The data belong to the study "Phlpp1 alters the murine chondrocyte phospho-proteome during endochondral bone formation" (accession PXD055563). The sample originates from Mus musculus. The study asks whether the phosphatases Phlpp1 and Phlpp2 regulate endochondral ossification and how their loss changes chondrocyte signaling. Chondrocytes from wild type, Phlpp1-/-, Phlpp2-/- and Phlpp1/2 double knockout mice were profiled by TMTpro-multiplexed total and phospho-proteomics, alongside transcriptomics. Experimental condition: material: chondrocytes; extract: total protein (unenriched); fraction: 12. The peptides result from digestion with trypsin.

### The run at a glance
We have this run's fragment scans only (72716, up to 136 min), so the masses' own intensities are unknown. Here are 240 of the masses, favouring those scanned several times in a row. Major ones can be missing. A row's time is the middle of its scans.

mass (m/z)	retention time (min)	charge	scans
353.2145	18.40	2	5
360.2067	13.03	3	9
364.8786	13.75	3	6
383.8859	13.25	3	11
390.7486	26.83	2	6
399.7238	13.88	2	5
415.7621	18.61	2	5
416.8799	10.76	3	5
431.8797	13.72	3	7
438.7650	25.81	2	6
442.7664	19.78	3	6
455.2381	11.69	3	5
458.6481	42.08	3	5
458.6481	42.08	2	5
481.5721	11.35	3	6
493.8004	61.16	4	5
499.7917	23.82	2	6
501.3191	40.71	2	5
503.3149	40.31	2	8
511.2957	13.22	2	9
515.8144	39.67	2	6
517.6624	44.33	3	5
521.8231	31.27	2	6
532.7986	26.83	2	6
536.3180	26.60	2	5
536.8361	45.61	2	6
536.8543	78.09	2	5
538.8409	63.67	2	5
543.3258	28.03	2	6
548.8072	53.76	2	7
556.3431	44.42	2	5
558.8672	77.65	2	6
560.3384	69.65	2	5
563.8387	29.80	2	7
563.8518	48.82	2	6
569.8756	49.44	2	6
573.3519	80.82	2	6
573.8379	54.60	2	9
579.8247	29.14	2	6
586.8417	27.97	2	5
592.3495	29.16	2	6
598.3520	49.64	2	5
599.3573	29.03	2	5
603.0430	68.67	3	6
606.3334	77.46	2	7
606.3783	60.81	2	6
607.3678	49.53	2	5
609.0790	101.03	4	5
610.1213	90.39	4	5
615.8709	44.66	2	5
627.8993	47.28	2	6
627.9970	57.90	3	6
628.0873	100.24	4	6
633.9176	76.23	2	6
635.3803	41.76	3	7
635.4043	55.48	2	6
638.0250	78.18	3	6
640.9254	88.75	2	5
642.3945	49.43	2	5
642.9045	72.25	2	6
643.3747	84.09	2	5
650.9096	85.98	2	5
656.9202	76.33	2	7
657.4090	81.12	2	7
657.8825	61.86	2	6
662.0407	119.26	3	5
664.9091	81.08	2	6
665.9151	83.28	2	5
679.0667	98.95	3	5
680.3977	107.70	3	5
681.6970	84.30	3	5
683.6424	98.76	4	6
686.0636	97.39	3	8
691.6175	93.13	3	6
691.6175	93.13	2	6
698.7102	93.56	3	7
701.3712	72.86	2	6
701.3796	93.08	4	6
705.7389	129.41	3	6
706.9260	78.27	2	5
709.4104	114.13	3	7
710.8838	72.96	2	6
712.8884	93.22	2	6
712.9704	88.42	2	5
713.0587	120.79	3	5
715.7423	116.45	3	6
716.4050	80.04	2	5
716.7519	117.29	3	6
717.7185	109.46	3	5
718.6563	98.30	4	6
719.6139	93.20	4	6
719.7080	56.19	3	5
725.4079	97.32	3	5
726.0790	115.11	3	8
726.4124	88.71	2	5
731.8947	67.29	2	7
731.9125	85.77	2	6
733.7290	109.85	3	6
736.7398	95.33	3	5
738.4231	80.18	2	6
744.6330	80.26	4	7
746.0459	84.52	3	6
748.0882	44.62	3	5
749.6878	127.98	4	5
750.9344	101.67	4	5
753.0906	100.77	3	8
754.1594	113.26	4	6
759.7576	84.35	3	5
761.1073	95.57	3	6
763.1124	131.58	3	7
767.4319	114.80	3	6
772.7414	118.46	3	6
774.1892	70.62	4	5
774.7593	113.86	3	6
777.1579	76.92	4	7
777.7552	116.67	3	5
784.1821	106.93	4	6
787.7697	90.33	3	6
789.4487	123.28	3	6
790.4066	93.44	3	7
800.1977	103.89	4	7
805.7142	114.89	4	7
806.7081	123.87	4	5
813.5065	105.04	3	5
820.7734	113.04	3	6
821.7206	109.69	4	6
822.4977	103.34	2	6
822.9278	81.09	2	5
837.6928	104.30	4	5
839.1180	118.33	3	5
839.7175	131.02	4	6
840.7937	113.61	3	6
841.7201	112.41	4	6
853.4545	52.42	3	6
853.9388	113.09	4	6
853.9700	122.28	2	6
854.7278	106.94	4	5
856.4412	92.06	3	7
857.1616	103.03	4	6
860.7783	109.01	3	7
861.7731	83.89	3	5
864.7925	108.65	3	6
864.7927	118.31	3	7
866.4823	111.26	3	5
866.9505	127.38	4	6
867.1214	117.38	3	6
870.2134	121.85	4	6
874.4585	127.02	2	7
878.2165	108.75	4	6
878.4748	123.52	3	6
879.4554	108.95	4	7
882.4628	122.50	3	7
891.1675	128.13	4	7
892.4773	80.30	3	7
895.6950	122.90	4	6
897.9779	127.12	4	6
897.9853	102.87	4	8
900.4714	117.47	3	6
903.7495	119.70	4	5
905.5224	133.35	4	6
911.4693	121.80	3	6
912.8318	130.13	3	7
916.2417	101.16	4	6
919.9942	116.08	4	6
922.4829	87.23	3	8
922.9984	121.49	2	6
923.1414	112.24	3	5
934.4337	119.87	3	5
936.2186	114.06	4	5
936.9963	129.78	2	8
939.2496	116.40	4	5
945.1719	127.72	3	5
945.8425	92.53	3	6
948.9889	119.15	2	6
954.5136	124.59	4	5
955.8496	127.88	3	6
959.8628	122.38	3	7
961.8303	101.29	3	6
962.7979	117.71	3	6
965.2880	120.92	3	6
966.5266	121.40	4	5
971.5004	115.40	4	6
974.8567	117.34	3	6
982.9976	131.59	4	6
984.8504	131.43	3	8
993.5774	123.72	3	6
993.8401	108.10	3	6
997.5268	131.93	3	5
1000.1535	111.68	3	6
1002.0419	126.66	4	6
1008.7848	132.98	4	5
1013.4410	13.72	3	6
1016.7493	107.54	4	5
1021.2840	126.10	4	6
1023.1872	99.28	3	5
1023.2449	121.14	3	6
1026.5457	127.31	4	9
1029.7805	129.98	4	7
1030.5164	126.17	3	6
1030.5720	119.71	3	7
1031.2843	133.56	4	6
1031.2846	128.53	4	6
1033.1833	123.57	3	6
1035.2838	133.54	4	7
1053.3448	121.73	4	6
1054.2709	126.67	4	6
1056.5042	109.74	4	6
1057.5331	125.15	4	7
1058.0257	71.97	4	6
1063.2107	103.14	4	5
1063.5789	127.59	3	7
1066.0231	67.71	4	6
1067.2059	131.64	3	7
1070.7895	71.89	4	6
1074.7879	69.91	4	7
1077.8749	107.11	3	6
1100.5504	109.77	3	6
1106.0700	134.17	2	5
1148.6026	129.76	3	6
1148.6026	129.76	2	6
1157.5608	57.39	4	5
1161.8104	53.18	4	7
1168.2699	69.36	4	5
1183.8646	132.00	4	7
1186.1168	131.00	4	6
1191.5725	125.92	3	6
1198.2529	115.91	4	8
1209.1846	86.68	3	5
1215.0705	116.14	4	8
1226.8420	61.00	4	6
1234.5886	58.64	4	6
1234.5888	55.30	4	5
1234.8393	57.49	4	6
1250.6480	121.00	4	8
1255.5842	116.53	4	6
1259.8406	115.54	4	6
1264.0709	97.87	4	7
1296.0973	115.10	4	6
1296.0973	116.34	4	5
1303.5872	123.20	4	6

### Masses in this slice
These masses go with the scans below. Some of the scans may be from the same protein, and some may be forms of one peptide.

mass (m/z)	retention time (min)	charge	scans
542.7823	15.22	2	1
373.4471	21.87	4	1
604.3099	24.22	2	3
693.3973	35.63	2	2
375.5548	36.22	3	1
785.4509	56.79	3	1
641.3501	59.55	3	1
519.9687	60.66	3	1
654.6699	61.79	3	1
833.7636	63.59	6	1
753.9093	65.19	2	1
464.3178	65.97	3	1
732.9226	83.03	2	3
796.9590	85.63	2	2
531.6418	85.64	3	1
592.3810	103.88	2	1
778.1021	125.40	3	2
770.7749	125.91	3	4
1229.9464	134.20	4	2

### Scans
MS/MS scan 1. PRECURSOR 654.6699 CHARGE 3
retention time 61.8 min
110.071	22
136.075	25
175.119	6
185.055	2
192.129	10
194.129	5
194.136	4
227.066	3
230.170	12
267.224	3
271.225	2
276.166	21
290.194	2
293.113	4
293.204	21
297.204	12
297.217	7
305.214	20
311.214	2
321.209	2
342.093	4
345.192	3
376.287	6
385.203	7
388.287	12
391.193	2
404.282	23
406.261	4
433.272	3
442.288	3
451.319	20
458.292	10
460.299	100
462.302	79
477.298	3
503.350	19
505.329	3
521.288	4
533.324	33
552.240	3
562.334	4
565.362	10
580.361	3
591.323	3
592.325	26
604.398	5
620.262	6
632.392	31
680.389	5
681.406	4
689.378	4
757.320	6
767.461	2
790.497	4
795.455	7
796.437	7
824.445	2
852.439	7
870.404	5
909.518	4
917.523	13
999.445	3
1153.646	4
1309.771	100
Candidate sequences:
#1 (tmtpro)-VEVYEDDQDNK(tmtpro) (confidence 0.99)
From: Cytoskeleton-associated protein 2 (Ckap2, Q3V1H1)
Ion assignments:
immonium Y: 136.075
intact tag: 305.214
a1: 376.287
b1: 404.282
y1: 451.319
a2: 505.329
b2: 533.324
y2: 565.362
a3: 604.398
b3: 632.392
y3: 680.389
a4: 767.461
b4: 795.455
Looks chimeric with: (tmtpro)-VVPTTDHIDTEK(tmtpro)/3 at m/z 655.04, with b2 503.350, y2 580.361, y3 681.406, y4 796.437, y5 909.518, b6 917.523

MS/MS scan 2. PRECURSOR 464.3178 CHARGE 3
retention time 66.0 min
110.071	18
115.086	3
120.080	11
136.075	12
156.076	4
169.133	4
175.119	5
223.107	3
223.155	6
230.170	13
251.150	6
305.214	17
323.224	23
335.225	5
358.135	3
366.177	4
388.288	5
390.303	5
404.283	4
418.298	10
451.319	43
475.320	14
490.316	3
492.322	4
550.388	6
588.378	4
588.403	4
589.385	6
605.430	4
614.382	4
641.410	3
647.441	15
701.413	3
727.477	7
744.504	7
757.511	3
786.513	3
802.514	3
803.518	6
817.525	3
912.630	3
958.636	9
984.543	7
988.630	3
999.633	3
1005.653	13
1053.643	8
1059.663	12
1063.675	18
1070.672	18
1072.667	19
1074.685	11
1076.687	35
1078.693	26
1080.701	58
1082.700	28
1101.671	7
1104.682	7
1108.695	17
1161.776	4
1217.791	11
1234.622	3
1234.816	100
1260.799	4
Candidate sequences:
#1 (tmtpro)-LGLRPVK(tmtpro) (confidence 0.90)
From: Large ribosomal subunit protein mL53 (Mrpl53, Q9D1H8) (or a close relative)
Ion assignments:
intact tag: 305.214
a1: 390.303
b1: 418.298
y1: 451.319
b2: 475.320
y2: 550.388
b3: 588.403
y3: 647.441
b4-17: 727.477
b4: 744.504
y4-17: 786.513

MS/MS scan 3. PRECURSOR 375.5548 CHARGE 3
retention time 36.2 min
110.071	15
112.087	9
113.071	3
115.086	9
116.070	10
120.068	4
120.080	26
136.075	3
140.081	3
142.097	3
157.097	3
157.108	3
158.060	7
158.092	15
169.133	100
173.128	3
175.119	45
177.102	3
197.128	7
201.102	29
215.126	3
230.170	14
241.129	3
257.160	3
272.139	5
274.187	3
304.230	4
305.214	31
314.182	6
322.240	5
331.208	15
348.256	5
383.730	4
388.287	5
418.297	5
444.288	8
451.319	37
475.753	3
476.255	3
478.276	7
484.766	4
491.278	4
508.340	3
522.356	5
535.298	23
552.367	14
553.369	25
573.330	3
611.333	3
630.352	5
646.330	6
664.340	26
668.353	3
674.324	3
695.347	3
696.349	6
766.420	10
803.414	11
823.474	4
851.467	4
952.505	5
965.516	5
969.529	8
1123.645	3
Candidate sequences:
#1 (tmtpro)-REGFGVR (confidence 0.99)
From: Tumor protein p63-regulated gene 1-like protein (Tprg1l, Q9DBS2)
Ion assignments:
immonium R-17: 112.087
immonium F: 120.080
y1-18: 157.108
y1-17: 158.092
y1: 175.119
y2-17: 257.160
y2: 274.187
intact tag: 305.214
y3-17: 314.182
y3: 331.208
y4: 478.276
y5: 535.298
b2-17: 573.330
b3-17: 630.352
y6-18: 646.330
y6: 664.340
a5: 823.474
b5: 851.467

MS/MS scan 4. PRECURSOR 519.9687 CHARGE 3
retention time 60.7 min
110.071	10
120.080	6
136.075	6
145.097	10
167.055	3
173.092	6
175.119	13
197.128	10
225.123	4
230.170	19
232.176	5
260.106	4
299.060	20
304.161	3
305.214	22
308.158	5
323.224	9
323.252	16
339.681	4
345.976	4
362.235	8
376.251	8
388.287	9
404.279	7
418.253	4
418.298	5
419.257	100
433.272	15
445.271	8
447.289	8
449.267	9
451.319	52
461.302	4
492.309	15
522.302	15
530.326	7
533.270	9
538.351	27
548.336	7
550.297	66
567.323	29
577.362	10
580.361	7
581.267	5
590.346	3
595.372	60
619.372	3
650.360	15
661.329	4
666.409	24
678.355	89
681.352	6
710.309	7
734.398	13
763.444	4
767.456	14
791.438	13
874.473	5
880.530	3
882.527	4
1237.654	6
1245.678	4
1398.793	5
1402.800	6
Candidate sequences:
#1 (tmtpro)-NMQLTAGSK(tmtpro) (confidence 0.99)
From: Pre-mRNA-splicing factor SPF27 (Bcas2, Q9D287)
Ion assignments:
TA-28 internal: 145.097
TA internal: 173.092
MQ internal: 260.106
intact tag: 305.214
b1: 419.257
y1: 451.319
a2: 522.302
b2-17: 533.270
y2: 538.351
b2: 550.297
y3-18: 577.362
y3: 595.372
a3: 650.360
b3-17: 661.329
y4: 666.409
b3: 678.355
a4: 763.444
y5: 767.456
b4: 791.438
b5-18: 874.473

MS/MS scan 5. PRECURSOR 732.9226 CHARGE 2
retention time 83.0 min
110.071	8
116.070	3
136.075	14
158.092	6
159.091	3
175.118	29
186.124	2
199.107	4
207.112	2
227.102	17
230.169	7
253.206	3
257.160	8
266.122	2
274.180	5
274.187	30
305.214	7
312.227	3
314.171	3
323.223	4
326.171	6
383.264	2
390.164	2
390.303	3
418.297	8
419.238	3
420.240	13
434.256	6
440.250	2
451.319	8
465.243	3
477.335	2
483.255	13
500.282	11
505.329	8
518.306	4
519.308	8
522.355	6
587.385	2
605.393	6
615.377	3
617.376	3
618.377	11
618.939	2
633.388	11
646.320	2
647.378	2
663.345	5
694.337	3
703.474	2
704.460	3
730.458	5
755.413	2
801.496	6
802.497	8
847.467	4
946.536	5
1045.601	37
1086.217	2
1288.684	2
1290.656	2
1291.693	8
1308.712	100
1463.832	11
Candidate sequences:
#1 (tmtpro)-DVVLAYPEVR (confidence 0.99)
From: ATP-dependent RNA helicase A (Dhx9, O70133)
Ion assignments:
immonium Y: 136.075
y1-17: 158.092
y1: 175.118
y2-17: 257.160
y2: 274.187
intact tag: 305.214
VVL internal: 312.227
PEV internal: 326.171
VVLA internal: 383.264
YPE internal: 390.164
b1: 420.240
y4-17: 483.255
y4: 500.282
b2: 519.308
b3: 618.377
y5-17: 646.320
y5: 663.345
b5: 802.497
y7: 847.467
y8: 946.536
y9: 1045.601

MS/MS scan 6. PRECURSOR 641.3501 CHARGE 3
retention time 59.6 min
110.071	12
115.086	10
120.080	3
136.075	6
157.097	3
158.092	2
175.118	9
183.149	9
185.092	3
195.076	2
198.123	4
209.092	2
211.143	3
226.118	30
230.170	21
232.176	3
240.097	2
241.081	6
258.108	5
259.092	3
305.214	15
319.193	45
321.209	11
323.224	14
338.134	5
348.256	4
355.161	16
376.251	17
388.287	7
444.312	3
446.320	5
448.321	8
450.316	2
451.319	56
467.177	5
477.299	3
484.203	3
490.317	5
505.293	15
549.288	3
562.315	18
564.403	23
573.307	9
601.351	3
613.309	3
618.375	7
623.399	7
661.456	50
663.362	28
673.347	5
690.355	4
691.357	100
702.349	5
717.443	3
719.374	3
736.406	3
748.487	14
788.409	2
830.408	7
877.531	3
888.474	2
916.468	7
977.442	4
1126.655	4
Candidate sequences:
#1 (tmtpro)-AEGEPQEESPLK(tmtpro) (confidence 0.99)
From: Bcl-2-associated transcription factor 1 (Bclaf1, Q8K019)
Ion assignments:
SP-28 internal: 157.097
PL-28 internal: 183.149
SP internal: 185.092
PQ-28 internal: 198.123
PL internal: 211.143
PQ internal: 226.118
QE-18 internal: 240.097
EE-18 internal: 241.081
QE internal: 258.108
EE internal: 259.092
intact tag: 305.214
a1: 348.256
EPQ internal: 355.161
b1: 376.251
y1: 451.319
a2: 477.299
EPQE internal: 484.203
b2: 505.293
b3: 562.315
y2: 564.403
y3: 661.456
a4: 663.362
b4-18: 673.347
b4: 691.357
y4: 748.487
b5: 788.409
y5: 877.531
a6: 888.474
b6: 916.468

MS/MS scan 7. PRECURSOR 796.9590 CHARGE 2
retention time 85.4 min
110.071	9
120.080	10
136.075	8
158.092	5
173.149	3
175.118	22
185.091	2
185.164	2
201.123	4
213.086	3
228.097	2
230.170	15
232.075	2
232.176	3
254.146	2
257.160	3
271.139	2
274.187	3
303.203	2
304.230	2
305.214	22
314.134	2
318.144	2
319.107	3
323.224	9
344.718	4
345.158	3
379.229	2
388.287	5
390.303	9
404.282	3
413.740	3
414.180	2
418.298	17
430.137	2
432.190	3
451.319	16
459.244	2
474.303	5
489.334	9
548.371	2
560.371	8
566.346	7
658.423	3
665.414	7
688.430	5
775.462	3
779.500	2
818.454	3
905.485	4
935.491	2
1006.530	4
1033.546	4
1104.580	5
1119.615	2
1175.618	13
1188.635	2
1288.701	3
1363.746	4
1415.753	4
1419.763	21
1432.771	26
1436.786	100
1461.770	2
Candidate sequences:
#1 (tmtpro)-LAAQSC(cam)ALSLVR (confidence 0.99)
From: ATP-dependent RNA helicase A (Dhx9, O70133)
Ion assignments:
y1-17: 158.092
y1: 175.118
y2-17: 257.160
AAQ internal: 271.139
y2: 274.187
intact tag: 305.214
SC(cam)A internal: 319.107
C(cam)AL internal: 345.158
a1: 390.303
b1: 418.298
SC(cam)AL internal: 432.190
y4: 474.303
b2: 489.334
b3: 560.371
y6: 658.423
b4: 688.430
b5: 775.462
y7: 818.454
y8: 905.485
b6: 935.491
b7: 1006.530
y9: 1033.546
y10: 1104.580
b8: 1119.615
y11: 1175.618
b9-18: 1188.635

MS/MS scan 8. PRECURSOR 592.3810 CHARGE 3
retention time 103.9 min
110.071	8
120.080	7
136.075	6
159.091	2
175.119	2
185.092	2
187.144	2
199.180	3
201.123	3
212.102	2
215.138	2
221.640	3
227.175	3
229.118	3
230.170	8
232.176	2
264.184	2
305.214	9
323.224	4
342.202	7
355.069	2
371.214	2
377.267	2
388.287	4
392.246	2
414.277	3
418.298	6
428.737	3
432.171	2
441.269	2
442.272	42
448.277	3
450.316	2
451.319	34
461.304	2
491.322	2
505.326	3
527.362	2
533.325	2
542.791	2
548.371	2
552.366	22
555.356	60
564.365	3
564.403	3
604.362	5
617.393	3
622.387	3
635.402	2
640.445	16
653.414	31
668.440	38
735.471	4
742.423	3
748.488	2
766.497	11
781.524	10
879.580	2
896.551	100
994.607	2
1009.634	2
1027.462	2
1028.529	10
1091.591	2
Candidate sequences:
#1 (tmtpro)-HIIIDILTTK(tmtpro) (confidence 0.99)
From: Cytoskeleton-associated protein 2 (Ckap2, Q3V1H1)
Ion assignments:
immonium H: 110.071
LT-28 internal: 187.144
II-28 internal: 199.180
ID-28 internal: 201.123
LT internal: 215.138
b1^2: 221.640
II internal: 227.175
ID internal: 229.118
intact tag: 305.214
IID internal: 342.202
a1: 414.277
b1: 442.272
y1: 451.319
a2: 527.362
y2: 552.366
b2: 555.356
y3-18: 635.402
a3: 640.445
y3: 653.414
b3: 668.440
y4-18: 748.488
y4: 766.497
b4: 781.524
y5: 879.580
b5: 896.551
y6: 994.607
b6: 1009.634

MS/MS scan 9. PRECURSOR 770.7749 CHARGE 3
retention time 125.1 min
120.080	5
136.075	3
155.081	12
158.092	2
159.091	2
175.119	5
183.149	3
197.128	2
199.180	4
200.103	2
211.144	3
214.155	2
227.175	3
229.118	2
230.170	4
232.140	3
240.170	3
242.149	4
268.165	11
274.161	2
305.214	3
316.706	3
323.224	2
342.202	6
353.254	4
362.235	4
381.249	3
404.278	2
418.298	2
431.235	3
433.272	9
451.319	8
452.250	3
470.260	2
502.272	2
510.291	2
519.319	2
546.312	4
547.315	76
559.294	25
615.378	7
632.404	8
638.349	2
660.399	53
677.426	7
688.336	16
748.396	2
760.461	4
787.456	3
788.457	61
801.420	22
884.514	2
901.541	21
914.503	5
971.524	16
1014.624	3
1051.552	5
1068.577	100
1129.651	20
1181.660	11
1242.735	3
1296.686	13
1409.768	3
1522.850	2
Candidate sequences:
#1 (tmtpro)-GANIQLLDLPGIIEGAAQGR (confidence 0.99)
From: Developmentally-regulated GTP-binding protein 2 (Drg2, Q9QXB9)
Ion assignments:
PG internal: 155.081
y1-17: 158.092
y1: 175.119
LP-28 internal: 183.149
LL-28 internal: 199.180
AQ internal: 200.103
LP internal: 211.144
IQ-28 internal: 214.155
LL internal: 227.175
LD internal: 229.118
y2: 232.140
IQ internal: 242.149
LPG internal: 268.165
intact tag: 305.214
LLD internal: 342.202
b1: 362.235
LPGI internal: 381.249
y4: 431.235
b2: 433.272
QLLD internal: 470.260
y5: 502.272
PGIIE internal: 510.291
a3: 519.319
b3: 547.315
y6: 559.294
a4: 632.404
b4: 660.399
y7: 688.336
a5: 760.461
b5: 788.457
y8: 801.420
b6-17: 884.514
b6: 901.541
y9: 914.503
y10: 971.524
b7: 1014.624
y11-17: 1051.552
y11: 1068.577
b8: 1129.651
y12: 1181.660
b9: 1242.735
y13: 1296.686
y14: 1409.768
y15: 1522.850

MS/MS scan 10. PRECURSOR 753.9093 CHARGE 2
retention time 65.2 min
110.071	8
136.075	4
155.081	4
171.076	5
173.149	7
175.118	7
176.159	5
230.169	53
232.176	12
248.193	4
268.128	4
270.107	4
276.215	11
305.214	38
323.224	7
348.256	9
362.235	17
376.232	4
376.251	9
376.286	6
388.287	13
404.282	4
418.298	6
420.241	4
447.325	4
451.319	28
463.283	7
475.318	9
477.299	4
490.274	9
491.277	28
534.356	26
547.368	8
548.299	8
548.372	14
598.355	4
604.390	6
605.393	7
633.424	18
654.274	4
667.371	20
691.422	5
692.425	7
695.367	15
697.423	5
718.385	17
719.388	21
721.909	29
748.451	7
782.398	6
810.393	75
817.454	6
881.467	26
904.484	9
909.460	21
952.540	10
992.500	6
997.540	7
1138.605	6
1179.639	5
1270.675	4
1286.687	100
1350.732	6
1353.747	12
Candidate sequences:
#1 (tmtpro)-GEGFDVM(ox)K(tmtpro) (confidence 0.99)
From: Developmentally-regulated GTP-binding protein 2 (Drg2, Q9QXB9)
Ion assignments:
intact tag: 305.214
b1: 362.235
y1: 451.319
a2: 463.283
b2: 491.277
y2-64: 534.356
b3: 548.299
y2: 598.355
y3-64: 633.424
a4: 667.371
b4: 695.367
y3: 697.423
precursor-64^2: 721.909
y4-64: 748.451
a5: 782.398
b5: 810.393
a6: 881.467
b6: 909.460
y6-64: 952.540
b7-64: 992.500

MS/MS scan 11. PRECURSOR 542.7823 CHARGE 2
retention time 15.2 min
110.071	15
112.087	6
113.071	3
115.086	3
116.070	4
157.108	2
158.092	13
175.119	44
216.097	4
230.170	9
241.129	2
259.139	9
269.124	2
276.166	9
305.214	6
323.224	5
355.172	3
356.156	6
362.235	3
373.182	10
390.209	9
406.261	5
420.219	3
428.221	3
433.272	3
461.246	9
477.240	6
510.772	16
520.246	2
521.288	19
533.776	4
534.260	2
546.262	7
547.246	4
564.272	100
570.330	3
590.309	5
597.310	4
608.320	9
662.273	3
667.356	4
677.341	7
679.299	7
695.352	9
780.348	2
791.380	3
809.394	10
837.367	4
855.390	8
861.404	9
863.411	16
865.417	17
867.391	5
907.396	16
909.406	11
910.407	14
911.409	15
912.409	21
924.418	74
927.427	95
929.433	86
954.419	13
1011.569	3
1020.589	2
Candidate sequences:
#1 (tmtpro)-TDSSNTR (confidence 0.99)
From: Cytoskeleton-associated protein 2 (Ckap2, Q3V1H1)
Ion assignments:
immonium R-17: 112.087
y1-18: 157.108
y1-17: 158.092
y1: 175.119
y2-17: 259.139
y2: 276.166
intact tag: 305.214
y3-17: 373.182
y3: 390.209
b1: 406.261
y4: 477.240
b2: 521.288
precursor-18^2: 533.776
y5-18: 546.262
y5-17: 547.246
y5: 564.272
b3-18: 590.309
b3: 608.320
y6-17: 662.273
a4: 667.356
b4-18: 677.341
y6: 679.299
b4: 695.352
b5-18: 791.380
b5: 809.394

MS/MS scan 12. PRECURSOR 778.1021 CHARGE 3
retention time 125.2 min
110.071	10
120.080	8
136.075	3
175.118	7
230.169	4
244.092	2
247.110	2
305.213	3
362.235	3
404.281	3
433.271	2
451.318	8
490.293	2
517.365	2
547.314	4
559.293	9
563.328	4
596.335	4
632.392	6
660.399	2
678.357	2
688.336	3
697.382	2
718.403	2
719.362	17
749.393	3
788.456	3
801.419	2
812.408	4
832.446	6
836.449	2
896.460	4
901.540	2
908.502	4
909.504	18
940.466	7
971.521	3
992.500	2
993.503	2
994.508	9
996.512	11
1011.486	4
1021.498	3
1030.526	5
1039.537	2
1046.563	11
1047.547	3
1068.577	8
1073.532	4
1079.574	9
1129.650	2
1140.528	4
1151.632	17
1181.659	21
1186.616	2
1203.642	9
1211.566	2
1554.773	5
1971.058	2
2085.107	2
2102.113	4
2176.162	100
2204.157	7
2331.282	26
Against scan 9, this peptide measures about 21.98 Da heavier. Recurring here: that scan's b6, y1, y6, y7, y8, y10, y11 and y12. Shifted by that mass: scan 9's b8 to 1151.632.
Candidate sequences:
#1 (tmtpro)-GANIQLLDLPGIIEGAAQGR with a sodium ion in place of a proton (+21.982 Da) (unlocalised) (confidence 0.90)
From: Developmentally-regulated GTP-binding protein 2 (Drg2, Q9QXB9)
Ion assignments:
y1: 175.118
intact tag: 305.213
b1: 362.235
b2: 433.271
b3: 547.314
y6: 559.293
b4: 660.399
y7: 688.336
b5: 788.456
y8: 801.419
b6: 901.540
y10: 971.521
y11: 1068.577
b8: 1151.632
y12: 1181.659
y19: 1971.058

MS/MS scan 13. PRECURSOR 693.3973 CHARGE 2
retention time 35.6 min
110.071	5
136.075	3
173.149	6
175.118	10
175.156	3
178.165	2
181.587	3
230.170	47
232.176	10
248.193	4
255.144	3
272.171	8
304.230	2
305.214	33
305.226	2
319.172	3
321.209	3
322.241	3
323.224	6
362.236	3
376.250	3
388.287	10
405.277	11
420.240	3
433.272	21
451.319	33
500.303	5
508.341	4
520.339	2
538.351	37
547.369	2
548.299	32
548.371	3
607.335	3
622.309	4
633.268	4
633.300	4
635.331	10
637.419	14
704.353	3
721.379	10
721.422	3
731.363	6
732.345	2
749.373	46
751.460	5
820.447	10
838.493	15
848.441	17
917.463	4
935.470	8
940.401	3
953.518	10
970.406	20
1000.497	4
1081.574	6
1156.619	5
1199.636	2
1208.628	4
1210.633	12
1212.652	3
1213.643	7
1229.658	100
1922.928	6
Candidate sequences:
#1 (tmtpro)-QDSNVSK(tmtpro) (confidence 0.99)
From: Cytoskeleton-associated protein 2 (Ckap2, Q3V1H1)
Ion assignments:
intact tag: 305.214
a1: 405.277
b1: 433.272
y1: 451.319
y2-18: 520.339
y2: 538.351
b2: 548.299
a3: 607.335
b3: 635.331
y3: 637.419
a4: 721.379
b4-18: 731.363
b4-17: 732.345
b4: 749.373
y4: 751.460
a5: 820.447
y5: 838.493
b5: 848.441
b6-18: 917.463
b6: 935.470
y6: 953.518

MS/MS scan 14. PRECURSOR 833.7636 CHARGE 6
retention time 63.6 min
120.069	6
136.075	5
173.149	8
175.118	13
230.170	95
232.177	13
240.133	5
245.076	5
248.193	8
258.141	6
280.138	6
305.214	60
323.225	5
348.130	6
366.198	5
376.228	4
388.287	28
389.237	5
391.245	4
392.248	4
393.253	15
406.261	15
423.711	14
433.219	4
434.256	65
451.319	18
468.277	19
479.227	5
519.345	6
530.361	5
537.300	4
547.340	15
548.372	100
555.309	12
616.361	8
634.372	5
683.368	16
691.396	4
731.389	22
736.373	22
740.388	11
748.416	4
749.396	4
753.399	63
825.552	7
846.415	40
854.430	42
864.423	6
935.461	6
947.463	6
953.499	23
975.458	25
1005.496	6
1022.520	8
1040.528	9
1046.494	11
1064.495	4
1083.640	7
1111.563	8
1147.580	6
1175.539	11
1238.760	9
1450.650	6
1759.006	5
Candidate sequences: unidentified

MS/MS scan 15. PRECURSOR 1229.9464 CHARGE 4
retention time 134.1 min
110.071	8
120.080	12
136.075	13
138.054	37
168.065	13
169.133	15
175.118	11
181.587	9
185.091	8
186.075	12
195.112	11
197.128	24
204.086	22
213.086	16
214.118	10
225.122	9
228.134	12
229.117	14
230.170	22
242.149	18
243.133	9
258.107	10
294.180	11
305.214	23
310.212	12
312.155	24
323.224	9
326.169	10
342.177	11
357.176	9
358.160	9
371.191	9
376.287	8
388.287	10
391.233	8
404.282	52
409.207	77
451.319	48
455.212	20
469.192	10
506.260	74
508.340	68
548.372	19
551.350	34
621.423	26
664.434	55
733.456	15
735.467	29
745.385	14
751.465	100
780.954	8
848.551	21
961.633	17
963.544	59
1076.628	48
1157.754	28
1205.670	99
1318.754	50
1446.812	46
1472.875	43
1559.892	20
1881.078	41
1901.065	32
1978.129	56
Candidate sequences:
#1 (tmtpro)-VFLSPDLELQLQNVVQELDLEIVPPPVDPSMPVILNIGK(tmtpro) (confidence 0.99)
From: ATP-dependent RNA helicase A (Dhx9, O70133)
Ion assignments:
immonium F: 120.080
VP-28 internal: 169.133
SP internal: 185.091
PP internal: 195.112
VP internal: 197.128
PD internal: 213.086
NV internal: 214.118
LE-18 internal: 225.122
VQ internal: 228.134
DL internal: 229.117
LQ internal: 242.149
LE internal: 243.133
QE internal: 258.107
VPP internal: 294.180
intact tag: 305.214
IVP internal: 310.212
PVD internal: 312.155
PDL internal: 326.169
QNV internal: 342.177
VQE internal: 357.176
DLE internal: 358.160
ELQ internal: 371.191
a1: 376.287
VPPP internal: 391.233
b1: 404.282
PPVD internal: 409.207
y1: 451.319
PDLE internal: 455.212
PPPVD internal: 506.260
y2: 508.340
b2: 551.350
y3: 621.423
b3: 664.434
b4-18: 733.456
y4: 735.467
b4: 751.465
y5: 848.551
y6: 961.633
b6: 963.544
b7: 1076.628
y8: 1157.754
b8: 1205.670
b9: 1318.754
b10: 1446.812
y11: 1472.875
b11: 1559.892
y15: 1881.078
b14: 1901.065
y16: 1978.129

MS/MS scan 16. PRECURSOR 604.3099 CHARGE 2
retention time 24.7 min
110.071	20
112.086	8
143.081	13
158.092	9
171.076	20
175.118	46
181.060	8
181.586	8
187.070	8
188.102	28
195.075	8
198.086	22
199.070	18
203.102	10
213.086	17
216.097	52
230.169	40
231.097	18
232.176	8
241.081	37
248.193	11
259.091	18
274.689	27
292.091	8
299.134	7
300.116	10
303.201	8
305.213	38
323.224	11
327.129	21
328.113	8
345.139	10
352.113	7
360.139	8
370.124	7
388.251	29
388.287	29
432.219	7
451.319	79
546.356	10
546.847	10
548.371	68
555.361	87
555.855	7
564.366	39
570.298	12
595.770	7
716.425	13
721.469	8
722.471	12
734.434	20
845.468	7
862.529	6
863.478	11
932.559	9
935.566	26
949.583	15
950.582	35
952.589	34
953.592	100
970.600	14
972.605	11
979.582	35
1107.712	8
Candidate sequences:
#1 NTEEEGPK(tmtpro) (confidence 0.99)
From: Bcl-2-associated transcription factor 1 (Bclaf1, Q8K019)
Ion assignments:
a2: 188.102
b2-18: 198.086
b2-17: 199.070
b2: 216.097
intact tag: 305.213
b3-18: 327.129
b3-17: 328.113
b3: 345.139
TEE internal: 360.139
y1: 451.319
y2: 548.371
y4-18: 716.425
y4: 734.434
y5-18: 845.468
y5: 863.478

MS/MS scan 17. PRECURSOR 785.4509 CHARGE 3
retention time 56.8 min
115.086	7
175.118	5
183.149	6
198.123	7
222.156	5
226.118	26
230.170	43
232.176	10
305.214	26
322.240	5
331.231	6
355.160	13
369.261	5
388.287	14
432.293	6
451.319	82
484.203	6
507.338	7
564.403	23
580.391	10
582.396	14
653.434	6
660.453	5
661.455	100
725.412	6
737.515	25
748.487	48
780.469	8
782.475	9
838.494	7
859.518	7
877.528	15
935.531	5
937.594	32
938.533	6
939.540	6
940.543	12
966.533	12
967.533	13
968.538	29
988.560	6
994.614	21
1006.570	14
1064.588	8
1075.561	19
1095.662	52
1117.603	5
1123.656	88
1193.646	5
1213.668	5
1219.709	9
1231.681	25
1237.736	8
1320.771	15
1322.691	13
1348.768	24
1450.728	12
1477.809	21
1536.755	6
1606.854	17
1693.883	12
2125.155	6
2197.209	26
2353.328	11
Compared with scan 6, the neutral mass is about 432.30 Da heavier. The peaks in common include scan 6's y1, y2, y3, y4 and y5. Shifted by that mass: scan 6's b2 to 937.594 (b3 here), b3 to 994.614 (b4 here), b4 to 1123.656 (b5 here), b6 to 1348.768 (b7 here).
Candidate sequences:
#1 (tmtpro)-K(tmtpro)AEGEPQEESPLK(tmtpro) (confidence 0.99)
From: Bcl-2-associated transcription factor 1 (Bclaf1, Q8K019)
Ion assignments:
PQ-28 internal: 198.123
PQ internal: 226.118
intact tag: 305.214
y3^2: 331.231
EPQ internal: 355.160
b1^2: 369.261
y1: 451.319
EPQE internal: 484.203
y2: 564.403
y3: 661.455
b1: 737.515
y4: 748.487
y5-18: 859.518
y5: 877.528
b3: 937.594
y6-18: 988.560
b4: 994.614
y6: 1006.570
a5: 1095.662
y7-17: 1117.603
b5: 1123.656
y8-18: 1213.668
y8: 1231.681
a7: 1320.771
b7: 1348.768
b8: 1477.809
b9: 1606.854
b10: 1693.883

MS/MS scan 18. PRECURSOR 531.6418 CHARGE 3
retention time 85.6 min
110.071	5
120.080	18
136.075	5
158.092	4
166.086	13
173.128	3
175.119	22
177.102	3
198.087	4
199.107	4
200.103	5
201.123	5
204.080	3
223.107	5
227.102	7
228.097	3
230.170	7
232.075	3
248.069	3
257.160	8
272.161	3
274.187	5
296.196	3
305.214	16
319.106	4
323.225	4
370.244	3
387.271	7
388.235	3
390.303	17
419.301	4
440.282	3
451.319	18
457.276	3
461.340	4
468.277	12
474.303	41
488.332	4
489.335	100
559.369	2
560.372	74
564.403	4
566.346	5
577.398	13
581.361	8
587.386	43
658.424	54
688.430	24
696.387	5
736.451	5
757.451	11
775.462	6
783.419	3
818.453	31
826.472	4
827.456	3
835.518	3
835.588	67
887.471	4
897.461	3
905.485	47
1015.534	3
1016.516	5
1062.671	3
Same neutral mass as scan 7, in a different charge state and at about the same time. Recurring here: that scan's b4, b5, y1, y2, y4, y6, y7 and y8.
Candidate sequences:
#1 (tmtpro)-LAAQSC(cam)ALSLVR (confidence 0.99)
From: ATP-dependent RNA helicase A (Dhx9, O70133)
Ion assignments:
y1-17: 158.092
LS-28 internal: 173.128
y1: 175.119
AQ internal: 200.103
LS internal: 201.123
C(cam)A-28 internal: 204.080
C(cam)A internal: 232.075
SC(cam) internal: 248.069
y2-17: 257.160
ALS internal: 272.161
y2: 274.187
intact tag: 305.214
SC(cam)A internal: 319.106
y3-17: 370.244
y3: 387.271
a1: 390.303
y4-17: 457.276
a2: 461.340
y4: 474.303
b2: 489.335
b3: 560.372
y5: 587.386
y6: 658.424
b4: 688.430
b5-18: 757.451
b5: 775.462
y7: 818.453
y8-18: 887.471
y8: 905.485
y9-18: 1015.534
y9-17: 1016.516

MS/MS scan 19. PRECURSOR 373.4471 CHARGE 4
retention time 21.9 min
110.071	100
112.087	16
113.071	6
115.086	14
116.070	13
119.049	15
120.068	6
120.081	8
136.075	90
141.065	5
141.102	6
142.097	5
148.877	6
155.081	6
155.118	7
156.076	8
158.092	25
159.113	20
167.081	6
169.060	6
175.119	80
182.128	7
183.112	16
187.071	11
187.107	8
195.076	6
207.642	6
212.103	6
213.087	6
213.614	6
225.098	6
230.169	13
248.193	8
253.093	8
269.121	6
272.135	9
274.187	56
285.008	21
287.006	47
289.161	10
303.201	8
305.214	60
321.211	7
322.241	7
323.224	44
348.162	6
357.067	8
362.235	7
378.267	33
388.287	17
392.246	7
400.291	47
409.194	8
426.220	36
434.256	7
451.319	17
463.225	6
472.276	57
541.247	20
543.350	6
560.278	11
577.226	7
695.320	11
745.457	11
Candidate sequences:
#1 (tmtpro)-YTQVGPDHNR (confidence 0.98)
From: ATP-dependent RNA helicase A (Dhx9, O70133)
Ion assignments:
immonium H: 110.071
immonium R-17: 112.087
immonium Y: 136.075
y1-17: 158.092
y1: 175.119
y3^2: 213.614
y2-17: 272.135
y2: 289.161
intact tag: 305.214
y6^2: 348.162
y3-17: 409.194
y3: 426.220
y4: 541.247
y6: 695.320

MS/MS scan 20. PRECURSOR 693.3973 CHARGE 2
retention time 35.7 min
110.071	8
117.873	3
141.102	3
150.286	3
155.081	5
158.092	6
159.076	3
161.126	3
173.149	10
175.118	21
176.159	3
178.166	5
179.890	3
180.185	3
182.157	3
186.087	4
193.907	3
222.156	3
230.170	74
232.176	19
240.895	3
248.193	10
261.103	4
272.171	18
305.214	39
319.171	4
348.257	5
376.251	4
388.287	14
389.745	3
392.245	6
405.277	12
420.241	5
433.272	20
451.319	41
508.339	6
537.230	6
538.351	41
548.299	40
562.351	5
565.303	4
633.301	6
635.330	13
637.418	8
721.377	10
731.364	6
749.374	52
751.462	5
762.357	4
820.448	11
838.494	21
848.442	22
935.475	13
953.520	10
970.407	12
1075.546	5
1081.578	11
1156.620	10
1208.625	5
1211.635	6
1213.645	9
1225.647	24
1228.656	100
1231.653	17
The same precursor as scan 13 and at about the same time. Shared peaks include that scan's b5, b6, y1, y2, y3, y4, y5 and y6.
Candidate sequences:
#1 (tmtpro)-QDSNVSK(tmtpro) (confidence 0.99)
From: Cytoskeleton-associated protein 2 (Ckap2, Q3V1H1)
Ion assignments:
intact tag: 305.214
a1: 405.277
b1: 433.272
y1: 451.319
y2: 538.351
b2: 548.299
b3: 635.330
y3: 637.418
a4: 721.377
b4-18: 731.364
b4: 749.374
y4: 751.462
a5: 820.448
y5: 838.494
b5: 848.442
b6: 935.475
y6: 953.520

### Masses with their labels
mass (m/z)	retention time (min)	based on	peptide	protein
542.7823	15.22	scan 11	(tmtpro)-TDSSNTR	Ckap2
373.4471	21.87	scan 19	(tmtpro)-YTQVGPDHNR	Dhx9
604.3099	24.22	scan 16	NTEEEGPK(tmtpro)	Bclaf1
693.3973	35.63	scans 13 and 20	(tmtpro)-QDSNVSK(tmtpro)	Ckap2
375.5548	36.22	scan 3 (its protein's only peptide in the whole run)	(tmtpro)-REGFGVR	Tprg1l (rests on one peptide)
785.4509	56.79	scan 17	(tmtpro)-K(tmtpro)AEGEPQEESPLK(tmtpro)	Bclaf1
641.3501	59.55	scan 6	(tmtpro)-AEGEPQEESPLK(tmtpro)	Bclaf1
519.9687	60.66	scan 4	(tmtpro)-NMQLTAGSK(tmtpro)	Bcas2
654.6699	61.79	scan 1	(tmtpro)-VEVYEDDQDNK(tmtpro)	Ckap2
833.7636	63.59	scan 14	unknown	-
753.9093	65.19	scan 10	(tmtpro)-GEGFDVM(ox)K(tmtpro)	Drg2
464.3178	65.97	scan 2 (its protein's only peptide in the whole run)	(tmtpro)-LGLRPVK(tmtpro)	Mrpl53 (or a close relative) (rests on one peptide)
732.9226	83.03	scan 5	(tmtpro)-DVVLAYPEVR	Dhx9
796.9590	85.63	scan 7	(tmtpro)-LAAQSC(cam)ALSLVR	Dhx9
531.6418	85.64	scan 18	(tmtpro)-LAAQSC(cam)ALSLVR	Dhx9
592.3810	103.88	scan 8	(tmtpro)-HIIIDILTTK(tmtpro)	Ckap2
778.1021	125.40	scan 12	(tmtpro)-GANIQLLDLPGIIEGAAQGR plus a sodium ion in place of a proton (+21.982 Da), site not determined	Drg2
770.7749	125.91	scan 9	(tmtpro)-GANIQLLDLPGIIEGAAQGR	Drg2
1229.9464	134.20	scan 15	(tmtpro)-VFLSPDLELQLQNVVQELDLEIVPPPVDPSMPVILNIGK(tmtpro)	Dhx9

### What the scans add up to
- Scans 1, 8, 11, 13 and 20: 4 peptides of Cytoskeleton-associated protein 2 (Ckap2, Q3V1H1). These scans cover residues 162-168, 317-323, 489-498 and 543-553 of its 664 residues.
- Scans 5, 7, 15, 18 and 19: 4 peptides of ATP-dependent RNA helicase A (Dhx9, O70133). These scans cover residues 202-211, 239-250, 278-316 and 531-540 of its 1380 residues.
- Scans 6, 16 and 17: 3 peptides of Bcl-2-associated transcription factor 1 (Bclaf1, Q8K019). These scans cover residues 168-180 and 428-435 of its 919 residues.
- Scans 9, 10 and 12: 2 peptides of Developmentally-regulated GTP-binding protein 2 (Drg2, Q9QXB9). These scans cover residues 52-59 and 108-127 of its 364 residues.